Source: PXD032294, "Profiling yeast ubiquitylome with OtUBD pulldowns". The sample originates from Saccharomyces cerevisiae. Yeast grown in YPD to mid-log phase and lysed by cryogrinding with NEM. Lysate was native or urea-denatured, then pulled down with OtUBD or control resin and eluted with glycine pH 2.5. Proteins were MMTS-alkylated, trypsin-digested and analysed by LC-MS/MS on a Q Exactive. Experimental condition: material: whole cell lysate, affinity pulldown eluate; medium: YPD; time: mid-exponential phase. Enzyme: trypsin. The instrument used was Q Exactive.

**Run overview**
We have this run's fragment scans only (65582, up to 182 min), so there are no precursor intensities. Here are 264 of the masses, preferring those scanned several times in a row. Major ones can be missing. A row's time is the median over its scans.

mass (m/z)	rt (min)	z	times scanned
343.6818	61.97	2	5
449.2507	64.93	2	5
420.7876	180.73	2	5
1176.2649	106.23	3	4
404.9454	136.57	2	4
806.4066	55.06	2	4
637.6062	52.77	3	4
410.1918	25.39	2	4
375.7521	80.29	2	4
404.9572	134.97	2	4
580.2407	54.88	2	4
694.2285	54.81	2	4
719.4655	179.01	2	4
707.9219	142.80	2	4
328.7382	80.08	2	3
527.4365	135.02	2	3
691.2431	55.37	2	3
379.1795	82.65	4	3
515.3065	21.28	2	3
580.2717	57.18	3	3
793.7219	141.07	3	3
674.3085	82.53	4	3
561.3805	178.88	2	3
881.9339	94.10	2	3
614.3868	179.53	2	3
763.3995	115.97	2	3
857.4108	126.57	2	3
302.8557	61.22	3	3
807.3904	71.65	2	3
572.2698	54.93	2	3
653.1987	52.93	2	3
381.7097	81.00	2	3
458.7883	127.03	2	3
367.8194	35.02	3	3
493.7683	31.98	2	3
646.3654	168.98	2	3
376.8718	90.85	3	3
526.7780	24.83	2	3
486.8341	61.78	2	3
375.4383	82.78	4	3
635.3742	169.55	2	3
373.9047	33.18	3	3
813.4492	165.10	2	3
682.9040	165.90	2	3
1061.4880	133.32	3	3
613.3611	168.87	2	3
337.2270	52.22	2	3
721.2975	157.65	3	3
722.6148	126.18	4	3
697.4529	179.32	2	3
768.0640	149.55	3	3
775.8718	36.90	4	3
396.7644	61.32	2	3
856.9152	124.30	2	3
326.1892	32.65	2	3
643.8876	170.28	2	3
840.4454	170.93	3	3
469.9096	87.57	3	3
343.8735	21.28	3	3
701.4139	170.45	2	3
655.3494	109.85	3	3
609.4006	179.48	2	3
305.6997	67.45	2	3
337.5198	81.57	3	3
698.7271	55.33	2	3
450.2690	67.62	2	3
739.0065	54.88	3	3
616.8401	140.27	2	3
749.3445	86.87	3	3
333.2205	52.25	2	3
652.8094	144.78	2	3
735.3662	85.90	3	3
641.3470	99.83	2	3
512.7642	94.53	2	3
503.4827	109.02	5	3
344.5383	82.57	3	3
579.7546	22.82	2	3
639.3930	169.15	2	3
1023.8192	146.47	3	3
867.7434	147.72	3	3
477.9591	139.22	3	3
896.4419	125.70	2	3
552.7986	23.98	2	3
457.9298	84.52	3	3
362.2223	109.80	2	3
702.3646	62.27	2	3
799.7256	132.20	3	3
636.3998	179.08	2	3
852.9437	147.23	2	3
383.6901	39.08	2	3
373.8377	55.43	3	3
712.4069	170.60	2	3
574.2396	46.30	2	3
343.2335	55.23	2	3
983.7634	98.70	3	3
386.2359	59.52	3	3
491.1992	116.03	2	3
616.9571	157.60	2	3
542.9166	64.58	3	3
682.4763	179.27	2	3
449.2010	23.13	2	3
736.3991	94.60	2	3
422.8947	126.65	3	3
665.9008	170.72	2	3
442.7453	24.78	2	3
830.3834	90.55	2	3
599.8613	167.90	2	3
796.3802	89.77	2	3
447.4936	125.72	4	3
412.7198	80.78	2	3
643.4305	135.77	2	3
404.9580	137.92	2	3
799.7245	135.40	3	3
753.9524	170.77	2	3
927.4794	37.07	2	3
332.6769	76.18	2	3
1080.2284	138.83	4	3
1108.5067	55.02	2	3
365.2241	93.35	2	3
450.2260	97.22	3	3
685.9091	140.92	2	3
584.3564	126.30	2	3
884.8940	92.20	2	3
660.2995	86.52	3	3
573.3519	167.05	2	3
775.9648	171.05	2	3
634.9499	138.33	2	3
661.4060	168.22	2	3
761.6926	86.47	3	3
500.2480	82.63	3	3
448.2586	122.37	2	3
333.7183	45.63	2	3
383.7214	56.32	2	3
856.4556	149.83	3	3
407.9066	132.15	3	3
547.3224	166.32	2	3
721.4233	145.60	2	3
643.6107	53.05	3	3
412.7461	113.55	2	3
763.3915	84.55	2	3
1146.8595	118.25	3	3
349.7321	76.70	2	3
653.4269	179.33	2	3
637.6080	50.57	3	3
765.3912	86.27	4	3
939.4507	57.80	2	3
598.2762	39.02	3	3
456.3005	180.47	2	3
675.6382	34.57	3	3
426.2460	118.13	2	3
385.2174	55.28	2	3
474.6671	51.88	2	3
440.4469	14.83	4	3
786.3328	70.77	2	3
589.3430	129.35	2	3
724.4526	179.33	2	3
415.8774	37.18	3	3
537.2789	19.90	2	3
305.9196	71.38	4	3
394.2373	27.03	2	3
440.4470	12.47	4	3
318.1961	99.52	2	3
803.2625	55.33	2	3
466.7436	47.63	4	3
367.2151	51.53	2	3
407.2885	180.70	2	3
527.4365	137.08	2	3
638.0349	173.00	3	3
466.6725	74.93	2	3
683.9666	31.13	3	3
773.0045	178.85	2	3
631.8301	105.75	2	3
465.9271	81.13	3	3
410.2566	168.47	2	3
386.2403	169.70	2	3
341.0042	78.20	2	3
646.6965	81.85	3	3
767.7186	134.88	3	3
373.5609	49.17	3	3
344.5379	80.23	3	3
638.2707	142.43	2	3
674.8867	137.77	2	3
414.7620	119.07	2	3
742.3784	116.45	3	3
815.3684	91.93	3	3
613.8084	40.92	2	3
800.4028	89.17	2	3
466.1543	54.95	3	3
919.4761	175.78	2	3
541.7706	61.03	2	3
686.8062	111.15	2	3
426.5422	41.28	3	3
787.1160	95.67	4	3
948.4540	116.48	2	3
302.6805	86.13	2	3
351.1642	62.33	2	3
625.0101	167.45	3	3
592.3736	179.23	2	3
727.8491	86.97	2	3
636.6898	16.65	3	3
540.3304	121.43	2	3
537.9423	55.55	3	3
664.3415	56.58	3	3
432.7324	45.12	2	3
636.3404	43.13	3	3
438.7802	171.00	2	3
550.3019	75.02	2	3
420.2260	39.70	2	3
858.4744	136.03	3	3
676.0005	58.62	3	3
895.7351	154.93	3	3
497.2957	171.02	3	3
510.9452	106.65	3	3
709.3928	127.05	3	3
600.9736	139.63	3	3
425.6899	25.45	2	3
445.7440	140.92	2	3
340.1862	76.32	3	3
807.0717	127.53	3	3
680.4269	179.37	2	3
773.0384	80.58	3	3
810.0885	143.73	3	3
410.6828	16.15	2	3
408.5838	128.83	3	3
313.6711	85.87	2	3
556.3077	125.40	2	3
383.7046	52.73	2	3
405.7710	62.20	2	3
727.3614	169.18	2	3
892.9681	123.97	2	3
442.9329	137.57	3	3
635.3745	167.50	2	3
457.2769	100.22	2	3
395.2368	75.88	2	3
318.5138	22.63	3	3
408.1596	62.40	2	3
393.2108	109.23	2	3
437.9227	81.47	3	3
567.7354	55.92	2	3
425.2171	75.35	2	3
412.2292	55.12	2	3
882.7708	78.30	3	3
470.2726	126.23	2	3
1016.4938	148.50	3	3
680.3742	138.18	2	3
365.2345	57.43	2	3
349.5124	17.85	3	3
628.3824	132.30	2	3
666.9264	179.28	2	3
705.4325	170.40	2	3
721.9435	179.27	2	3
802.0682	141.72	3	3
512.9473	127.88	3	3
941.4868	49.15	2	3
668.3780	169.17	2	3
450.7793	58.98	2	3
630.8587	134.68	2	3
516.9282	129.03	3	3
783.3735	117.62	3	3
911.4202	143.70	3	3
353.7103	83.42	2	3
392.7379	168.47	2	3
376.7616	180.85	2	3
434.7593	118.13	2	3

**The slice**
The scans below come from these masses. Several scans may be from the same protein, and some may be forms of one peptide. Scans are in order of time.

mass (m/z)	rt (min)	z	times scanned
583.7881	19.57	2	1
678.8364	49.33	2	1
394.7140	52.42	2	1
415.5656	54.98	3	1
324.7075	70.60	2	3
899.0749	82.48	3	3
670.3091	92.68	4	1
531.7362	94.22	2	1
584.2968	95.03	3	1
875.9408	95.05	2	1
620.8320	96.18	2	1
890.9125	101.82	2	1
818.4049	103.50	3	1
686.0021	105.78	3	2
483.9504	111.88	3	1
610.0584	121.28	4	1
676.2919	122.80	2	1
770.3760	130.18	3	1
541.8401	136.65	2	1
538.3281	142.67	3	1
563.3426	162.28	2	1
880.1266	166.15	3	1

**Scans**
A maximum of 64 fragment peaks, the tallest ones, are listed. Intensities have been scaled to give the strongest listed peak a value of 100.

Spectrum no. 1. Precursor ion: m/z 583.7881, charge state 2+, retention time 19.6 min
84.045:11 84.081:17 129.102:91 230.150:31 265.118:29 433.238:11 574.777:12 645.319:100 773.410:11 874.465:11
Candidate peptides:
  EYTKPDGQTK: fairly high, 90%
From: Probable transporter AQR1 (AQR1, P53943)
Fragment matches: {"433.238": "y4", "645.319": "y6", "773.410": "y7", "874.465": "y8", "129.102": "y1-H2O", "230.150": "y2-H2O", "265.118": "a2", "574.777": "precursor-H2O(2+)", "84.045": "Imm-E-H2O", "84.081": "Imm-K-NH3"}

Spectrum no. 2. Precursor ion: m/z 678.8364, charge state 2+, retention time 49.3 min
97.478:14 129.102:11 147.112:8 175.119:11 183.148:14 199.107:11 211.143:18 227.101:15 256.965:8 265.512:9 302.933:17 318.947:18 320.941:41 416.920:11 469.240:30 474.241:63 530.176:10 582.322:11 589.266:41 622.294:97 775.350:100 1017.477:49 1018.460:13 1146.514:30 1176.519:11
Candidate peptides:
  LPEK[GG]WDGNQR: fairly high, 90%
From: LAS seventeen-binding protein 1 (LSB1, P53281)
Fragment matches: {"175.119": "y1", "474.241": "y4", "589.266": "y5", "775.350": "y6", "1017.477": "y7", "1146.514": "y8", "622.294": "y9(2+)", "211.143": "b2", "582.322": "b4", "183.148": "a2", "199.107": "int(PE-CO)", "227.101": "int(PE)", "469.240": "int(PEK[GG])"}

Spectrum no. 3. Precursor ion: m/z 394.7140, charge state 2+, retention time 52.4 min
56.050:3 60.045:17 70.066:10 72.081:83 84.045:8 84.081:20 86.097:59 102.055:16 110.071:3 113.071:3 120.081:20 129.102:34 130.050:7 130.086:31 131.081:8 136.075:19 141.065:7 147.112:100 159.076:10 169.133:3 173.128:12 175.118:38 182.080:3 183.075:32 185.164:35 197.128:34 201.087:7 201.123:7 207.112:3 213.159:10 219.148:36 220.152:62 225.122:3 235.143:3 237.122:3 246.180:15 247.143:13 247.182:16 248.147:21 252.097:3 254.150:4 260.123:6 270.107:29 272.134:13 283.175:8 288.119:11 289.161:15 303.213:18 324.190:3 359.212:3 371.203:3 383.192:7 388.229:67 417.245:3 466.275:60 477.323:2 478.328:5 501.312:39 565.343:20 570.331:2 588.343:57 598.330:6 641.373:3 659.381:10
Candidate peptides:
  [Acetyl]-SASLVNR: fairly high, 90%
From: LAS seventeen-binding protein 1 (LSB1, P53281)
Fragment matches: {"175.118": "y1", "289.161": "y2", "388.229": "y3", "501.312": "y4", "588.343": "y5", "659.381": "y6", "130.050": "b1", "201.087": "b2", "288.119": "b3", "272.134": "y2-NH3", "371.203": "y3-NH3", "570.331": "y5-H2O", "641.373": "y6-H2O", "183.075": "b2-H2O", "270.107": "b3-H2O", "383.192": "b4-H2O", "102.055": "a1", "260.123": "a3", "131.081": "int(AS-CO)", "141.065": "int(AS-H2O)", "159.076": "int(AS)", "173.128": "int(SL-CO)", "185.164": "int(LV-CO)", "201.123": "int(SL)", "213.159": "int(LV)", "60.045": "Imm-S", "72.081": "Imm-V", "86.097": "Imm-L/I"}

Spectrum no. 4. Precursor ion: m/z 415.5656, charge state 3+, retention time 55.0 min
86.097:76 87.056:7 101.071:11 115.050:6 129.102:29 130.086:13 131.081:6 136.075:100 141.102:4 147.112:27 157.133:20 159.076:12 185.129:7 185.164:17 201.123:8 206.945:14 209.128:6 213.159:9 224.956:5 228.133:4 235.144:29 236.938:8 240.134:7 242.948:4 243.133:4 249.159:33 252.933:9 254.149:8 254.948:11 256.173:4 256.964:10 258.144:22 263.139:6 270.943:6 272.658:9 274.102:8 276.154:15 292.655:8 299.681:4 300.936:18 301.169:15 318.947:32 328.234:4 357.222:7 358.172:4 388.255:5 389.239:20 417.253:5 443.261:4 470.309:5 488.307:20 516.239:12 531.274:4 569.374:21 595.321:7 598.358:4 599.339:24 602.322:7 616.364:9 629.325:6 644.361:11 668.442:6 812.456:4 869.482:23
Candidate peptides:
  TGDK[GG]IQVLEK: fairly high, 90%
From: LAS seventeen-binding protein 1 (LSB1, P53281)
Fragment matches: {"147.112": "y1", "276.154": "y2", "389.239": "y3", "488.307": "y4", "616.364": "y5", "159.076": "b2", "274.102": "b3", "516.239": "b4", "629.325": "b5", "129.102": "y1-H2O", "130.086": "y1-NH3", "258.144": "y2-H2O", "598.358": "y5-H2O", "599.339": "y5-NH3", "299.681": "y5-H2O(2+)", "131.081": "a2", "86.097": "Imm-L/I", "101.071": "Imm-Q"}

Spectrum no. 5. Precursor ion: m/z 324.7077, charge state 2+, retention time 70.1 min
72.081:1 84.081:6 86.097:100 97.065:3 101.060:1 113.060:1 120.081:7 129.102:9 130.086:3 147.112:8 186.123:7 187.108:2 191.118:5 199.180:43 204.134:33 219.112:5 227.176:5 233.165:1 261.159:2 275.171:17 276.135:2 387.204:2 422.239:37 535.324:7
Candidate peptides: unknown

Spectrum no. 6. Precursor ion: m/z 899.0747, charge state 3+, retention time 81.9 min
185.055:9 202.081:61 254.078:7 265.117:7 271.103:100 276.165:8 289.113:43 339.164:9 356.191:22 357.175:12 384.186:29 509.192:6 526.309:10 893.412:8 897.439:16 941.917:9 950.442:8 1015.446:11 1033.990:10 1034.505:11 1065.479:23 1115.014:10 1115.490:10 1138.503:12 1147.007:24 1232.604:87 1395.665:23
Candidate peptides:
  SNSIYTEDIEM[Oxidation]YPTHNEQHLTR isolated at M+1: high, 99%
From: Probable transporter AQR1 (AQR1, P53943)
Fragment matches: {"276.165": "y2", "526.309": "y4", "897.439": "y7", "1034.505": "y8", "1232.604": "y10", "1395.665": "y11", "950.442": "y15(2+)", "1065.479": "y17(2+)", "1147.007": "y18(2+)", "202.081": "b2", "289.113": "b3", "941.917": "y15-NH3(2+)", "1115.014": "y18-CH4SO(2+)", "1138.503": "y18-NH3(2+)", "185.055": "b2-NH3", "271.103": "b3-H2O", "384.186": "b4-H2O", "265.117": "int(YT)"}

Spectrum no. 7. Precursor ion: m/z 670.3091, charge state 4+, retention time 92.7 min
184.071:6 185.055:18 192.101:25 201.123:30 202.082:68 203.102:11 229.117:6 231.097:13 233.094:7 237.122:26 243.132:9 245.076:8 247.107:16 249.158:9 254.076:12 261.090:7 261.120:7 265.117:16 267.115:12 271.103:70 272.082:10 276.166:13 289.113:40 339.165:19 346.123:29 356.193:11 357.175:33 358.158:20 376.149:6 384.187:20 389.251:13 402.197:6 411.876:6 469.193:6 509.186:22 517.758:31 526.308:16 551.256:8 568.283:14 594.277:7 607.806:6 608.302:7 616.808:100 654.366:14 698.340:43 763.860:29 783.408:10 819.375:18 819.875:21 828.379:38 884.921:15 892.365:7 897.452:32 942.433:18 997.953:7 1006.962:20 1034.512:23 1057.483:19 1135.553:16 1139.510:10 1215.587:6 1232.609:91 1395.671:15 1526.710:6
Candidate peptides:
  SNSIYTEDIEMYPTHNEQHLTR: high, 99%
From: Probable transporter AQR1 (AQR1, P53943)
Fragment matches: {"276.166": "y2", "389.251": "y3", "526.308": "y4", "654.366": "y5", "783.408": "y6", "897.452": "y7", "1034.512": "y8", "517.758": "y8(2+)", "1135.553": "y9", "568.283": "y9(2+)", "1232.609": "y10", "616.808": "y10(2+)", "1395.671": "y11", "698.340": "y11(2+)", "1526.710": "y12", "763.860": "y12(2+)", "828.379": "y13(2+)", "884.921": "y14(2+)", "942.433": "y15(2+)", "1006.962": "y16(2+)", "1057.483": "y17(2+)", "202.082": "b2", "289.113": "b3", "402.197": "b4", "1215.587": "y10-NH3", "607.806": "y10-H2O(2+)", "819.375": "y13-H2O(2+)", "819.875": "y13-NH3(2+)", "997.953": "y16-H2O(2+)", "184.071": "b2-H2O", "185.055": "b2-NH3", "271.103": "b3-H2O", "384.187": "b4-H2O", "892.365": "b8-H2O", "261.120": "a3", "201.123": "int(SI)", "203.102": "int(TE-CO)", "229.117": "int(DI)", "231.097": "int(TE)", "233.094": "int(EM-CO)", "237.122": "int(YT-CO)", "243.132": "int(IE)", "245.076": "int(ED)", "247.107": "int(YT-H2O)", "261.090": "int(EM)", "265.117": "int(YT)", "346.123": "int(TED)", "358.158": "int(EDI)", "509.186": "int(YTED)", "608.302": "y10-H2O(2+) iso1"}

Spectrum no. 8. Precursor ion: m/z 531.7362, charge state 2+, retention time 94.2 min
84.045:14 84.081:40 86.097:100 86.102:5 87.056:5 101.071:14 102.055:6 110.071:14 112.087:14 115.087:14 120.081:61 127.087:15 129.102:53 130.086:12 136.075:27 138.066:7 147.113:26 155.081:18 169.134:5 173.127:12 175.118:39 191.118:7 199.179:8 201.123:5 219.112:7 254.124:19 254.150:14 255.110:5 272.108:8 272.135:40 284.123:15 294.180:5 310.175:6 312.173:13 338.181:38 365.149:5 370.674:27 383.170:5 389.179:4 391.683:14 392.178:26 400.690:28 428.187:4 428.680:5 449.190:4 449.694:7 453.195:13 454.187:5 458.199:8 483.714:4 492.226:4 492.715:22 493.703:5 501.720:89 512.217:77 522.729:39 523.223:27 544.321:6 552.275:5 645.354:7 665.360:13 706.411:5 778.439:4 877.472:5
Candidate peptides: no reliable match

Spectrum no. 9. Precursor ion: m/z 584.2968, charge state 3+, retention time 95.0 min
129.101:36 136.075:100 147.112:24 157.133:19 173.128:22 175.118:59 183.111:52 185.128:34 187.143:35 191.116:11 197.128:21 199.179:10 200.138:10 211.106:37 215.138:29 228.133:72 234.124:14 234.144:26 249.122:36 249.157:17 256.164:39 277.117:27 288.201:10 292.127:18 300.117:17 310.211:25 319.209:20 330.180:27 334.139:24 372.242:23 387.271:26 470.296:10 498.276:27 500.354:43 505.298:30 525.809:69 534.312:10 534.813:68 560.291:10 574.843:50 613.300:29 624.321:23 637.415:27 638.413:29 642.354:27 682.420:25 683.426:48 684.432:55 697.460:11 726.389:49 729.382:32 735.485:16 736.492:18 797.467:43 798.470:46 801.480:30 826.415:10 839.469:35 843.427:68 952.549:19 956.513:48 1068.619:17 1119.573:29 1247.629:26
Candidate peptides:
  LNFEGAYINSHGTLSK: high, 99%
From: Probable transporter AQR1 (AQR1, P53943)
Fragment matches: {"147.112": "y1", "234.144": "y2", "505.298": "y5", "642.354": "y6", "729.382": "y7", "843.427": "y8", "956.513": "y9", "1119.573": "y10", "560.291": "y10(2+)", "1247.629": "y12", "624.321": "y12(2+)", "228.133": "b2", "129.101": "y1-H2O", "211.106": "b2-NH3", "200.138": "a2", "292.127": "int(GAY)", "334.139": "int(FEG)", "136.075": "Imm-Y"}

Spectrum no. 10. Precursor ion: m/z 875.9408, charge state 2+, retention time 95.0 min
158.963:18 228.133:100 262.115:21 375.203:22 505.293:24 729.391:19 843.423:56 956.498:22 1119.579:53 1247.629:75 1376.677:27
The same neutral mass as scan 9, in a different charge state and at about the same time. The peaks in common include that scan's b2, y5, y7, y8, y9, y10 and y12.
Candidate peptides:
  LNFEGAYINSHGTLSK: high, 99%
From: Probable transporter AQR1 (AQR1, P53943)
Fragment matches: {"505.293": "y5", "729.391": "y7", "843.423": "y8", "956.498": "y9", "1119.579": "y10", "1247.629": "y12", "1376.677": "y13", "228.133": "b2", "375.203": "b3", "262.115": "int(NF)"}

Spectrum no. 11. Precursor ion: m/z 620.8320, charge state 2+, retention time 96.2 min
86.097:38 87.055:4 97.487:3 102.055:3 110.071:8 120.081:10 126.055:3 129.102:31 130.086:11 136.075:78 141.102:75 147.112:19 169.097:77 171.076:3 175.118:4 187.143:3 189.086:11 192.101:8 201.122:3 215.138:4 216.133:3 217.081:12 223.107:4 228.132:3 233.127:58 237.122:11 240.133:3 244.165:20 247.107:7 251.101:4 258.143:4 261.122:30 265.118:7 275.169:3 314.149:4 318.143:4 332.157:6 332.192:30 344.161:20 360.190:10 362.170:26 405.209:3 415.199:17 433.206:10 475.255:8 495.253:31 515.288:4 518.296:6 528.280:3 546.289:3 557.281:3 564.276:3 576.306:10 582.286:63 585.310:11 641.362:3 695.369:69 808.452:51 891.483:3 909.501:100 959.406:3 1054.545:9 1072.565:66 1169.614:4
Candidate peptides:
  APYTLLSYGQK: high, 99%
From: Probable transporter AQR1 (AQR1, P53943)
Fragment matches: {"147.112": "y1", "275.169": "y2", "332.192": "y3", "495.253": "y4", "582.286": "y5", "695.369": "y6", "808.452": "y7", "909.501": "y8", "1072.565": "y9", "1169.614": "y10", "585.310": "y10(2+)", "169.097": "b2", "332.157": "b3", "433.206": "b4", "546.289": "b5", "129.102": "y1-H2O", "130.086": "y1-NH3", "258.143": "y2-NH3", "564.276": "y5-H2O", "891.483": "y8-H2O", "1054.545": "y9-H2O", "576.306": "y10-H2O(2+)", "314.149": "b3-H2O", "415.199": "b4-H2O", "528.280": "b5-H2O", "641.362": "b6-H2O", "141.102": "a2", "405.209": "a4", "518.296": "a5", "187.143": "int(TL-CO)", "201.122": "int(LS)", "215.138": "int(TL)", "223.107": "int(SY-CO)", "233.127": "int(PY-CO)", "237.122": "int(YT-CO)", "247.107": "int(YT-H2O)", "251.101": "int(SY)", "261.122": "int(PY)", "265.118": "int(YT)", "344.161": "int(PYT-H2O)", "362.170": "int(PYT)", "475.255": "int(PYTL)", "86.097": "Imm-L/I", "136.075": "Imm-Y"}

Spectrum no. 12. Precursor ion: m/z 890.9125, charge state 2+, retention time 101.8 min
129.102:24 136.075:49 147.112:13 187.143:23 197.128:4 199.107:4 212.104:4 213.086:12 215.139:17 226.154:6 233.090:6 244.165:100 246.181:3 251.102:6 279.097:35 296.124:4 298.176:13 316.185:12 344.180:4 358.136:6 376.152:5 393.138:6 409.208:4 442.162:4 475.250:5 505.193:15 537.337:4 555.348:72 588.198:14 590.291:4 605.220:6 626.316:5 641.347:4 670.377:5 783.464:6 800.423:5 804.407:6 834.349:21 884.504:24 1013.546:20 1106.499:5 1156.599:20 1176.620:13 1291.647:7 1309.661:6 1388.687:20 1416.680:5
Candidate peptides:
  YDNPDYETLDPTIPK: fairly high, 90%
From: Probable transporter AQR1 (AQR1, P53943)
Fragment matches: {"147.112": "y1", "244.165": "y2", "555.348": "y5", "670.377": "y6", "783.464": "y7", "884.504": "y8", "1013.546": "y9", "1176.620": "y10", "1291.647": "y11", "1388.687": "y12", "279.097": "b2", "393.138": "b3", "605.220": "b5", "129.102": "y1-H2O", "226.154": "y2-H2O", "537.337": "y5-H2O", "588.198": "b5-NH3", "251.102": "a2", "187.143": "int(TL-CO)", "197.128": "int(TL-H2O)", "199.107": "int(PT)", "212.104": "int(NP)", "213.086": "int(PD)", "215.139": "int(TL)", "344.180": "int(ETL)", "376.152": "int(PDY)", "505.193": "int(PDYE)", "136.075": "Imm-Y"}

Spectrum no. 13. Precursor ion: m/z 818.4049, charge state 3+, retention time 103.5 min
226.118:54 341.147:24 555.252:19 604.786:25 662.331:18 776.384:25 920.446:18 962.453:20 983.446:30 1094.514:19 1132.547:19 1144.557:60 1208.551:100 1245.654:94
Candidate peptides:
  KFEQDKAN[Deamidated]GLIPQDAEINM[Oxidation]FK: medium, 80%
From: Probable transporter AQR1 (AQR1, P53943), if the peptide is right
Fragment matches: {"555.252": "y4", "983.446": "y8", "1208.551": "y10", "604.786": "y10(2+)", "776.384": "b6", "962.453": "b8", "1132.547": "b10", "1245.654": "b11", "1144.557": "y10-CH4SO", "226.118": "int(PQ)"}

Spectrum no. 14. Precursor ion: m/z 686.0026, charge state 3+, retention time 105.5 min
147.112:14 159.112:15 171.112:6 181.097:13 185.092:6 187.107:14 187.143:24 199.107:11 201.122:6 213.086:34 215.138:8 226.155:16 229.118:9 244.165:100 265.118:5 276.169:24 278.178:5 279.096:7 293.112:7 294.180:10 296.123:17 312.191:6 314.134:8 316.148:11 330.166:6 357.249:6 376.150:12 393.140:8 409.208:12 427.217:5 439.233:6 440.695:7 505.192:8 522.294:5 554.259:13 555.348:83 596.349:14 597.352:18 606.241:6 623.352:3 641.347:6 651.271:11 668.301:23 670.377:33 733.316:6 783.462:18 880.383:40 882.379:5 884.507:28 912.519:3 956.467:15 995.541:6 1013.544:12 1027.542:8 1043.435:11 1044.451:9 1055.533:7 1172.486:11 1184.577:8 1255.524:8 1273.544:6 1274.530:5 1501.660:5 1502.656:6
Against scan 12, the neutral mass is about 275.18 Da heavier. The peaks in common include that scan's y1, y2, y5, y6, y7, y8 and y9. Shifted by that mass: scan 12's b2 to 554.259 (b4 here), b3 to 668.301 (b5 here), b5 to 880.383 (b7 here).
Candidate peptides:
  FKYDNPDYETLDPTIPK: high, 99%
From: Probable transporter AQR1 (AQR1, P53943)
Fragment matches: {"147.112": "y1", "244.165": "y2", "357.249": "y3", "555.348": "y5", "278.178": "y5(2+)", "670.377": "y6", "783.462": "y7", "884.507": "y8", "1013.544": "y9", "276.169": "b2", "439.233": "b3", "554.259": "b4", "668.301": "b5", "880.383": "b7", "440.695": "b7(2+)", "1043.435": "b8", "1172.486": "b9", "1273.544": "b10", "226.155": "y2-H2O", "995.541": "y9-H2O", "651.271": "b5-NH3", "1255.524": "b10-H2O", "171.112": "int(PT-CO)", "181.097": "int(PT-H2O)", "185.092": "int(PD-CO)", "187.143": "int(TL-CO)", "199.107": "int(PT)", "201.122": "int(LD-CO)", "213.086": "int(PD)", "215.138": "int(TL)", "229.118": "int(LD)", "265.118": "int(YE-CO)", "279.096": "int(YD)", "293.112": "int(YE)", "294.180": "int(PTI-H2O)", "296.123": "int(DPT-H2O)", "312.191": "int(PTI)", "314.134": "int(DPT)", "330.166": "int(TLD)", "376.150": "int(PDY)", "393.140": "int(YDN)", "427.217": "int(TLDP)", "505.192": "int(PDYE)", "606.241": "int(PDYET)"}

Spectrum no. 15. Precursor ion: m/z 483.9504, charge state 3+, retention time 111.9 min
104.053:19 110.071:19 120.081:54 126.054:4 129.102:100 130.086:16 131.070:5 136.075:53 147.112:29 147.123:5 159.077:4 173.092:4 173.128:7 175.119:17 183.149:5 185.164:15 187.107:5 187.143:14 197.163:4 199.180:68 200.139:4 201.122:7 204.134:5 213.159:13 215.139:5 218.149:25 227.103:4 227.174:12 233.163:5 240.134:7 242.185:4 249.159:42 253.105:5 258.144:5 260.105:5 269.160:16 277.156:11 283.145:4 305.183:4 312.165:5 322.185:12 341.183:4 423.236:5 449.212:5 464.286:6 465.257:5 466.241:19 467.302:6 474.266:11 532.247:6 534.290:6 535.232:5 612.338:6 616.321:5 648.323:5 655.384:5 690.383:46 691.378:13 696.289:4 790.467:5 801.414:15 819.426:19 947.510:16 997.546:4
Candidate peptides:
  LLYLKEPEFVAK: high, 99%
From: Ras GTPase-activating-like protein IQG1 (IQG1, Q12280)
Fragment matches: {"147.112": "y1", "218.149": "y2", "464.286": "y4", "690.383": "y6", "819.426": "y7", "947.510": "y8", "474.266": "y8(2+)", "612.338": "y10(2+)", "227.174": "b2", "129.102": "y1-H2O", "130.086": "y1-NH3", "200.139": "y2-H2O", "201.122": "y2-NH3", "801.414": "y7-H2O", "465.257": "y8-H2O(2+)", "199.180": "a2", "227.103": "int(EP)", "240.134": "int(KE-H2O)", "242.185": "int(LK)", "249.159": "int(LY-CO)", "258.144": "int(KE)", "277.156": "int(LY)", "534.290": "int(YLKE)", "120.081": "Imm-F", "136.075": "Imm-Y"}

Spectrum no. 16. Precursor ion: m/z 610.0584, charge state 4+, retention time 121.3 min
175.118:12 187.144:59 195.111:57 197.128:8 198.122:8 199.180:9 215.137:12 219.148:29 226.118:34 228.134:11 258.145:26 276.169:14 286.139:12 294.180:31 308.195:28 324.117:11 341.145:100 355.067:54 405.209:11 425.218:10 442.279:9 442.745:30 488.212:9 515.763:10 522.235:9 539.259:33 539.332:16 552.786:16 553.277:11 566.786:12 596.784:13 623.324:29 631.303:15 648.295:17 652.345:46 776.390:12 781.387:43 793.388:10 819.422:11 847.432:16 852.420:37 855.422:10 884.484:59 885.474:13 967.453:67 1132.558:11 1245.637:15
Candidate peptides:
  KFEQDKAN[Deamidated]GLIPQDAEINMFK: fairly high, 95%
From: Probable transporter AQR1 (AQR1, P53943)
Fragment matches: {"294.180": "y2", "425.218": "y3", "539.259": "y4", "652.345": "y5", "781.387": "y6", "852.420": "y7", "967.453": "y8", "596.784": "y10(2+)", "276.169": "b2", "405.209": "b3", "648.295": "b5", "776.390": "b6", "847.432": "b7", "1132.558": "b10", "566.786": "b10(2+)", "1245.637": "b11", "623.324": "b11(2+)", "793.388": "b14(2+)", "522.235": "y4-NH3", "286.139": "int(N[Deamidated]GL)", "341.145": "int(PQD)", "488.212": "int(EINM)"}

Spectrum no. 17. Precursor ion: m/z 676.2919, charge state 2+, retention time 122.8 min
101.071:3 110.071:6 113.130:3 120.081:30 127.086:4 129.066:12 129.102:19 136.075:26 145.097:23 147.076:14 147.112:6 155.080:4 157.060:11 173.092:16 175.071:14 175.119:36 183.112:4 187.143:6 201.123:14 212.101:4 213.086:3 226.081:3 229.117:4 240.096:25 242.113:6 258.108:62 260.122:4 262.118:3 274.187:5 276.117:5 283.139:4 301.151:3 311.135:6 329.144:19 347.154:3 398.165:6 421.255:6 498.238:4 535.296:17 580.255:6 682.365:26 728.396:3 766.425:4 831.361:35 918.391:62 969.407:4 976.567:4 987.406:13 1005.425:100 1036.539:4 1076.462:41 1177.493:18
Candidate peptides:
  SSTASSC[Methylthio]FNFVR: high, 99%
From: Probable transporter AQR1 (AQR1, P53943)
Fragment matches: {"175.119": "y1", "274.187": "y2", "421.255": "y3", "535.296": "y4", "682.365": "y5", "831.361": "y6", "918.391": "y7", "1005.425": "y8", "1076.462": "y9", "175.071": "b2", "276.117": "b3", "347.154": "b4", "987.406": "y8-H2O", "580.255": "y10-H2O(2+)", "157.060": "b2-H2O", "258.108": "b3-H2O", "329.144": "b4-H2O", "147.076": "a2", "145.097": "int(TA-CO)", "155.080": "int(TA-H2O)", "173.092": "int(TA)", "242.113": "int(STA-H2O)", "260.122": "int(STA)", "262.118": "int(FN)", "120.081": "Imm-F"}

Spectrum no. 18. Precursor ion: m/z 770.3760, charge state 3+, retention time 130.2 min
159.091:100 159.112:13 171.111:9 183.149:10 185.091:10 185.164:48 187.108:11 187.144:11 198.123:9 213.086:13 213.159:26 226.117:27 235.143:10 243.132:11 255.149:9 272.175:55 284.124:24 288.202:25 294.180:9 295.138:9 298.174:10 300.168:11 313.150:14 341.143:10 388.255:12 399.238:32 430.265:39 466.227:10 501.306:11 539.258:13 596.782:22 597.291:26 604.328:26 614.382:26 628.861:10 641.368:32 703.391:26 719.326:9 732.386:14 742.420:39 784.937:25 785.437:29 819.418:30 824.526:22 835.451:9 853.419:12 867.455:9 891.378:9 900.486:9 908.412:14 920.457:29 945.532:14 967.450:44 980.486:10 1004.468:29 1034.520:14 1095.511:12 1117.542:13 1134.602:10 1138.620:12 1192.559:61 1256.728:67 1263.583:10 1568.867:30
Against scan 16, this peptide measures about 128.10 Da lighter. The peaks in common include that scan's y2, y4, y8 and y10(2+). Shifted by that mass: scan 16's b7 to 719.326 (b6 here), b10 to 1004.468 (b9 here), b11 to 1117.542 (b10 here).
Candidate peptides:
  FEQDKAN[Deamidated]GLIPQDAEINMFK: fairly high, 85%
From: Probable transporter AQR1 (AQR1, P53943)
Fragment matches: {"294.180": "y2", "539.258": "y4", "967.450": "y8", "1095.511": "y9", "1192.559": "y10", "596.782": "y10(2+)", "719.326": "b6", "891.378": "b8", "1004.468": "b9", "1117.542": "b10"}

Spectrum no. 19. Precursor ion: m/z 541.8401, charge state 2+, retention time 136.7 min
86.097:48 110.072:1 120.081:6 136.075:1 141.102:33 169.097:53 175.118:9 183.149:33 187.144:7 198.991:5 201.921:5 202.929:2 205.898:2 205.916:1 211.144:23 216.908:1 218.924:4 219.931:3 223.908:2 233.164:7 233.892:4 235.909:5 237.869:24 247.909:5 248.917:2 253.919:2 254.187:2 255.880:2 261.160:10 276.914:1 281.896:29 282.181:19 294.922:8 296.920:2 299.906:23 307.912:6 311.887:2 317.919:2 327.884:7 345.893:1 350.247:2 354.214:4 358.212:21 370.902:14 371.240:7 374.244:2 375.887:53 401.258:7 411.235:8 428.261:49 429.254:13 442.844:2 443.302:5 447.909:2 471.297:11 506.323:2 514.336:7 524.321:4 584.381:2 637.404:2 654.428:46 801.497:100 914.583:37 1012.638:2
Candidate peptides:
  APIFLLGPVR: high, 99%
From: Probable transporter AQR1 (AQR1, P53943)
Fragment matches: {"175.118": "y1", "371.240": "y3", "428.261": "y4", "654.428": "y6", "801.497": "y7", "914.583": "y8", "506.323": "y9(2+)", "169.097": "b2", "282.181": "b3", "429.254": "b4", "354.214": "y3-NH3", "411.235": "b4-H2O", "524.321": "b5-H2O", "637.404": "b6-H2O", "141.102": "a2", "254.187": "a3", "401.258": "a4", "183.149": "int(PI-CO)", "211.144": "int(PI)", "233.164": "int(IF-CO)", "261.160": "int(IF)", "358.212": "int(PIF)", "374.244": "int(IFL)", "471.297": "int(PIFL)", "584.381": "int(PIFLL)", "86.097": "Imm-L/I", "120.081": "Imm-F"}

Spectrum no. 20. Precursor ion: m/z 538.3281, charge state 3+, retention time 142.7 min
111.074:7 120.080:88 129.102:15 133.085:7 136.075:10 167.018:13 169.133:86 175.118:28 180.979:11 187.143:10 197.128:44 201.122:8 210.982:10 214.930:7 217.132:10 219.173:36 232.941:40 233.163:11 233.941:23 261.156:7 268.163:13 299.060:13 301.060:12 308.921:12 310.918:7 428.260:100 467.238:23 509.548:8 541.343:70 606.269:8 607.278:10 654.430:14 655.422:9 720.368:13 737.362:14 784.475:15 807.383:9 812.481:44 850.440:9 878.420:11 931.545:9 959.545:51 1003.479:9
Compared with scan 19, this peptide measures about 530.30 Da heavier. Recurring here: scan 19's y1, y4 and y6. Shifted by that mass: that scan's b3 to 812.481 (b7 here), b4 to 959.545 (b8 here).
Candidate peptides:
  FINRAPIFLLGPVR: fairly high, 90%
From: Probable transporter AQR1 (AQR1, P53943)
Fragment matches: {"175.118": "y1", "428.260": "y4", "541.343": "y5", "654.430": "y6", "261.156": "b2", "812.481": "b7", "959.545": "b8", "784.475": "y7-NH3", "233.163": "a2", "931.545": "a8", "169.133": "int(PV-CO)", "197.128": "int(PV)", "268.163": "int(LGP)", "120.080": "Imm-F"}

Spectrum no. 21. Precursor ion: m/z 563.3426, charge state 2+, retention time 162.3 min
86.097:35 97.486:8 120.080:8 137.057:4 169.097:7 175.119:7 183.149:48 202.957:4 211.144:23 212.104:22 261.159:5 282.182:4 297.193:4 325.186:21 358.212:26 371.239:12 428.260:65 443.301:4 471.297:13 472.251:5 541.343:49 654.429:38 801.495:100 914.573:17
Against scan 19, the neutral mass is about 43.00 Da heavier. The peaks in common include scan 19's y1, y3, y4, y6, y7 and y8. Shifted by that mass: scan 19's b2 to 212.104, b3 to 325.186, b4 to 472.251.
Candidate peptides:
  [Carbamyl]-APIFLLGPVR: fairly high, 85%
From: Probable transporter AQR1 (AQR1, P53943)
Fragment matches: {"175.119": "y1", "371.239": "y3", "428.260": "y4", "541.343": "y5", "654.429": "y6", "801.495": "y7", "914.573": "y8", "212.104": "b2", "325.186": "b3", "472.251": "b4", "297.193": "a3", "183.149": "int(PI-CO)", "211.144": "int(PI)", "261.159": "int(IF)", "358.212": "int(PIF)", "471.297": "int(PIFL)", "86.097": "Imm-L/I", "120.080": "Imm-F"}

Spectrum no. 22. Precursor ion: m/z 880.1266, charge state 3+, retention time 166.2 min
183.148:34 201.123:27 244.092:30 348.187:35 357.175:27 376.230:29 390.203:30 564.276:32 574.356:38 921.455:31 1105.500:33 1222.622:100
Candidate peptides:
  NELEFLKESNVISGDIFELINSK: low, 60%
From: LAS seventeen-binding protein 1 (LSB1, P53281), if the peptide is right
Fragment matches: {"348.187": "y3", "574.356": "y5", "1222.622": "y11", "244.092": "b2", "357.175": "b3", "201.123": "int(IS)", "390.203": "int(LEF)"}

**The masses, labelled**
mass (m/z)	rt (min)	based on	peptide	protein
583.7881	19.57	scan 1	EYTKPDGQTK	AQR1
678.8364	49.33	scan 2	LPEK[GG]WDGNQR	LSB1
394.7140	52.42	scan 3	[Acetyl]-SASLVNR	LSB1
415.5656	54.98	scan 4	TGDK[GG]IQVLEK	LSB1
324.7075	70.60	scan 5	not assigned	-
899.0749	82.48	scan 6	SNSIYTEDIEM[Oxidation]YPTHNEQHLTR isolated at M+1	AQR1
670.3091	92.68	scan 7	SNSIYTEDIEMYPTHNEQHLTR	AQR1
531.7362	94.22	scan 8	not assigned	-
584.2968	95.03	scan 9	LNFEGAYINSHGTLSK	AQR1
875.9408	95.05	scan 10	LNFEGAYINSHGTLSK	AQR1
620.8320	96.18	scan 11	APYTLLSYGQK	AQR1
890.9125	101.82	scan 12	YDNPDYETLDPTIPK	AQR1
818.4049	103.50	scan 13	KFEQDKAN[Deamidated]GLIPQDAEINM[Oxidation]FK (uncertain)	AQR1, if the peptide is right
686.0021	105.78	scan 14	FKYDNPDYETLDPTIPK	AQR1
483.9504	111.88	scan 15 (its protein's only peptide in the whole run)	LLYLKEPEFVAK	IQG1 (rests on one peptide)
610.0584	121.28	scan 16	KFEQDKAN[Deamidated]GLIPQDAEINMFK	AQR1
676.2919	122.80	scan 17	SSTASSC[Methylthio]FNFVR	AQR1
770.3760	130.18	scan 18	FEQDKAN[Deamidated]GLIPQDAEINMFK	AQR1
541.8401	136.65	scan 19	APIFLLGPVR	AQR1
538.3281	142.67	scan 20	FINRAPIFLLGPVR	AQR1
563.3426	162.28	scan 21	[Carbamyl]-APIFLLGPVR	AQR1
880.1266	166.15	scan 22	NELEFLKESNVISGDIFELINSK (uncertain)	LSB1, if the peptide is right

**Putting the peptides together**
- Scans 1, 6, 7, 9, 10, 11, 12, 14, 16, 17, 18, 19, 20 and 21: 11 peptides of Probable transporter AQR1 (AQR1, P53943). These scans cover residues 4-35, 39-54, 89-99, 294-307, 310-326, 410-430 and 493-504 of its 586 residues. Scan 13 may belong here too.
- Scans 2, 3 and 4: 3 peptides of LAS seventeen-binding protein 1 (LSB1, P53281). These scans cover residues 2-8, 38-47 and 76-85 of its 241 residues. Scan 22 may belong here too.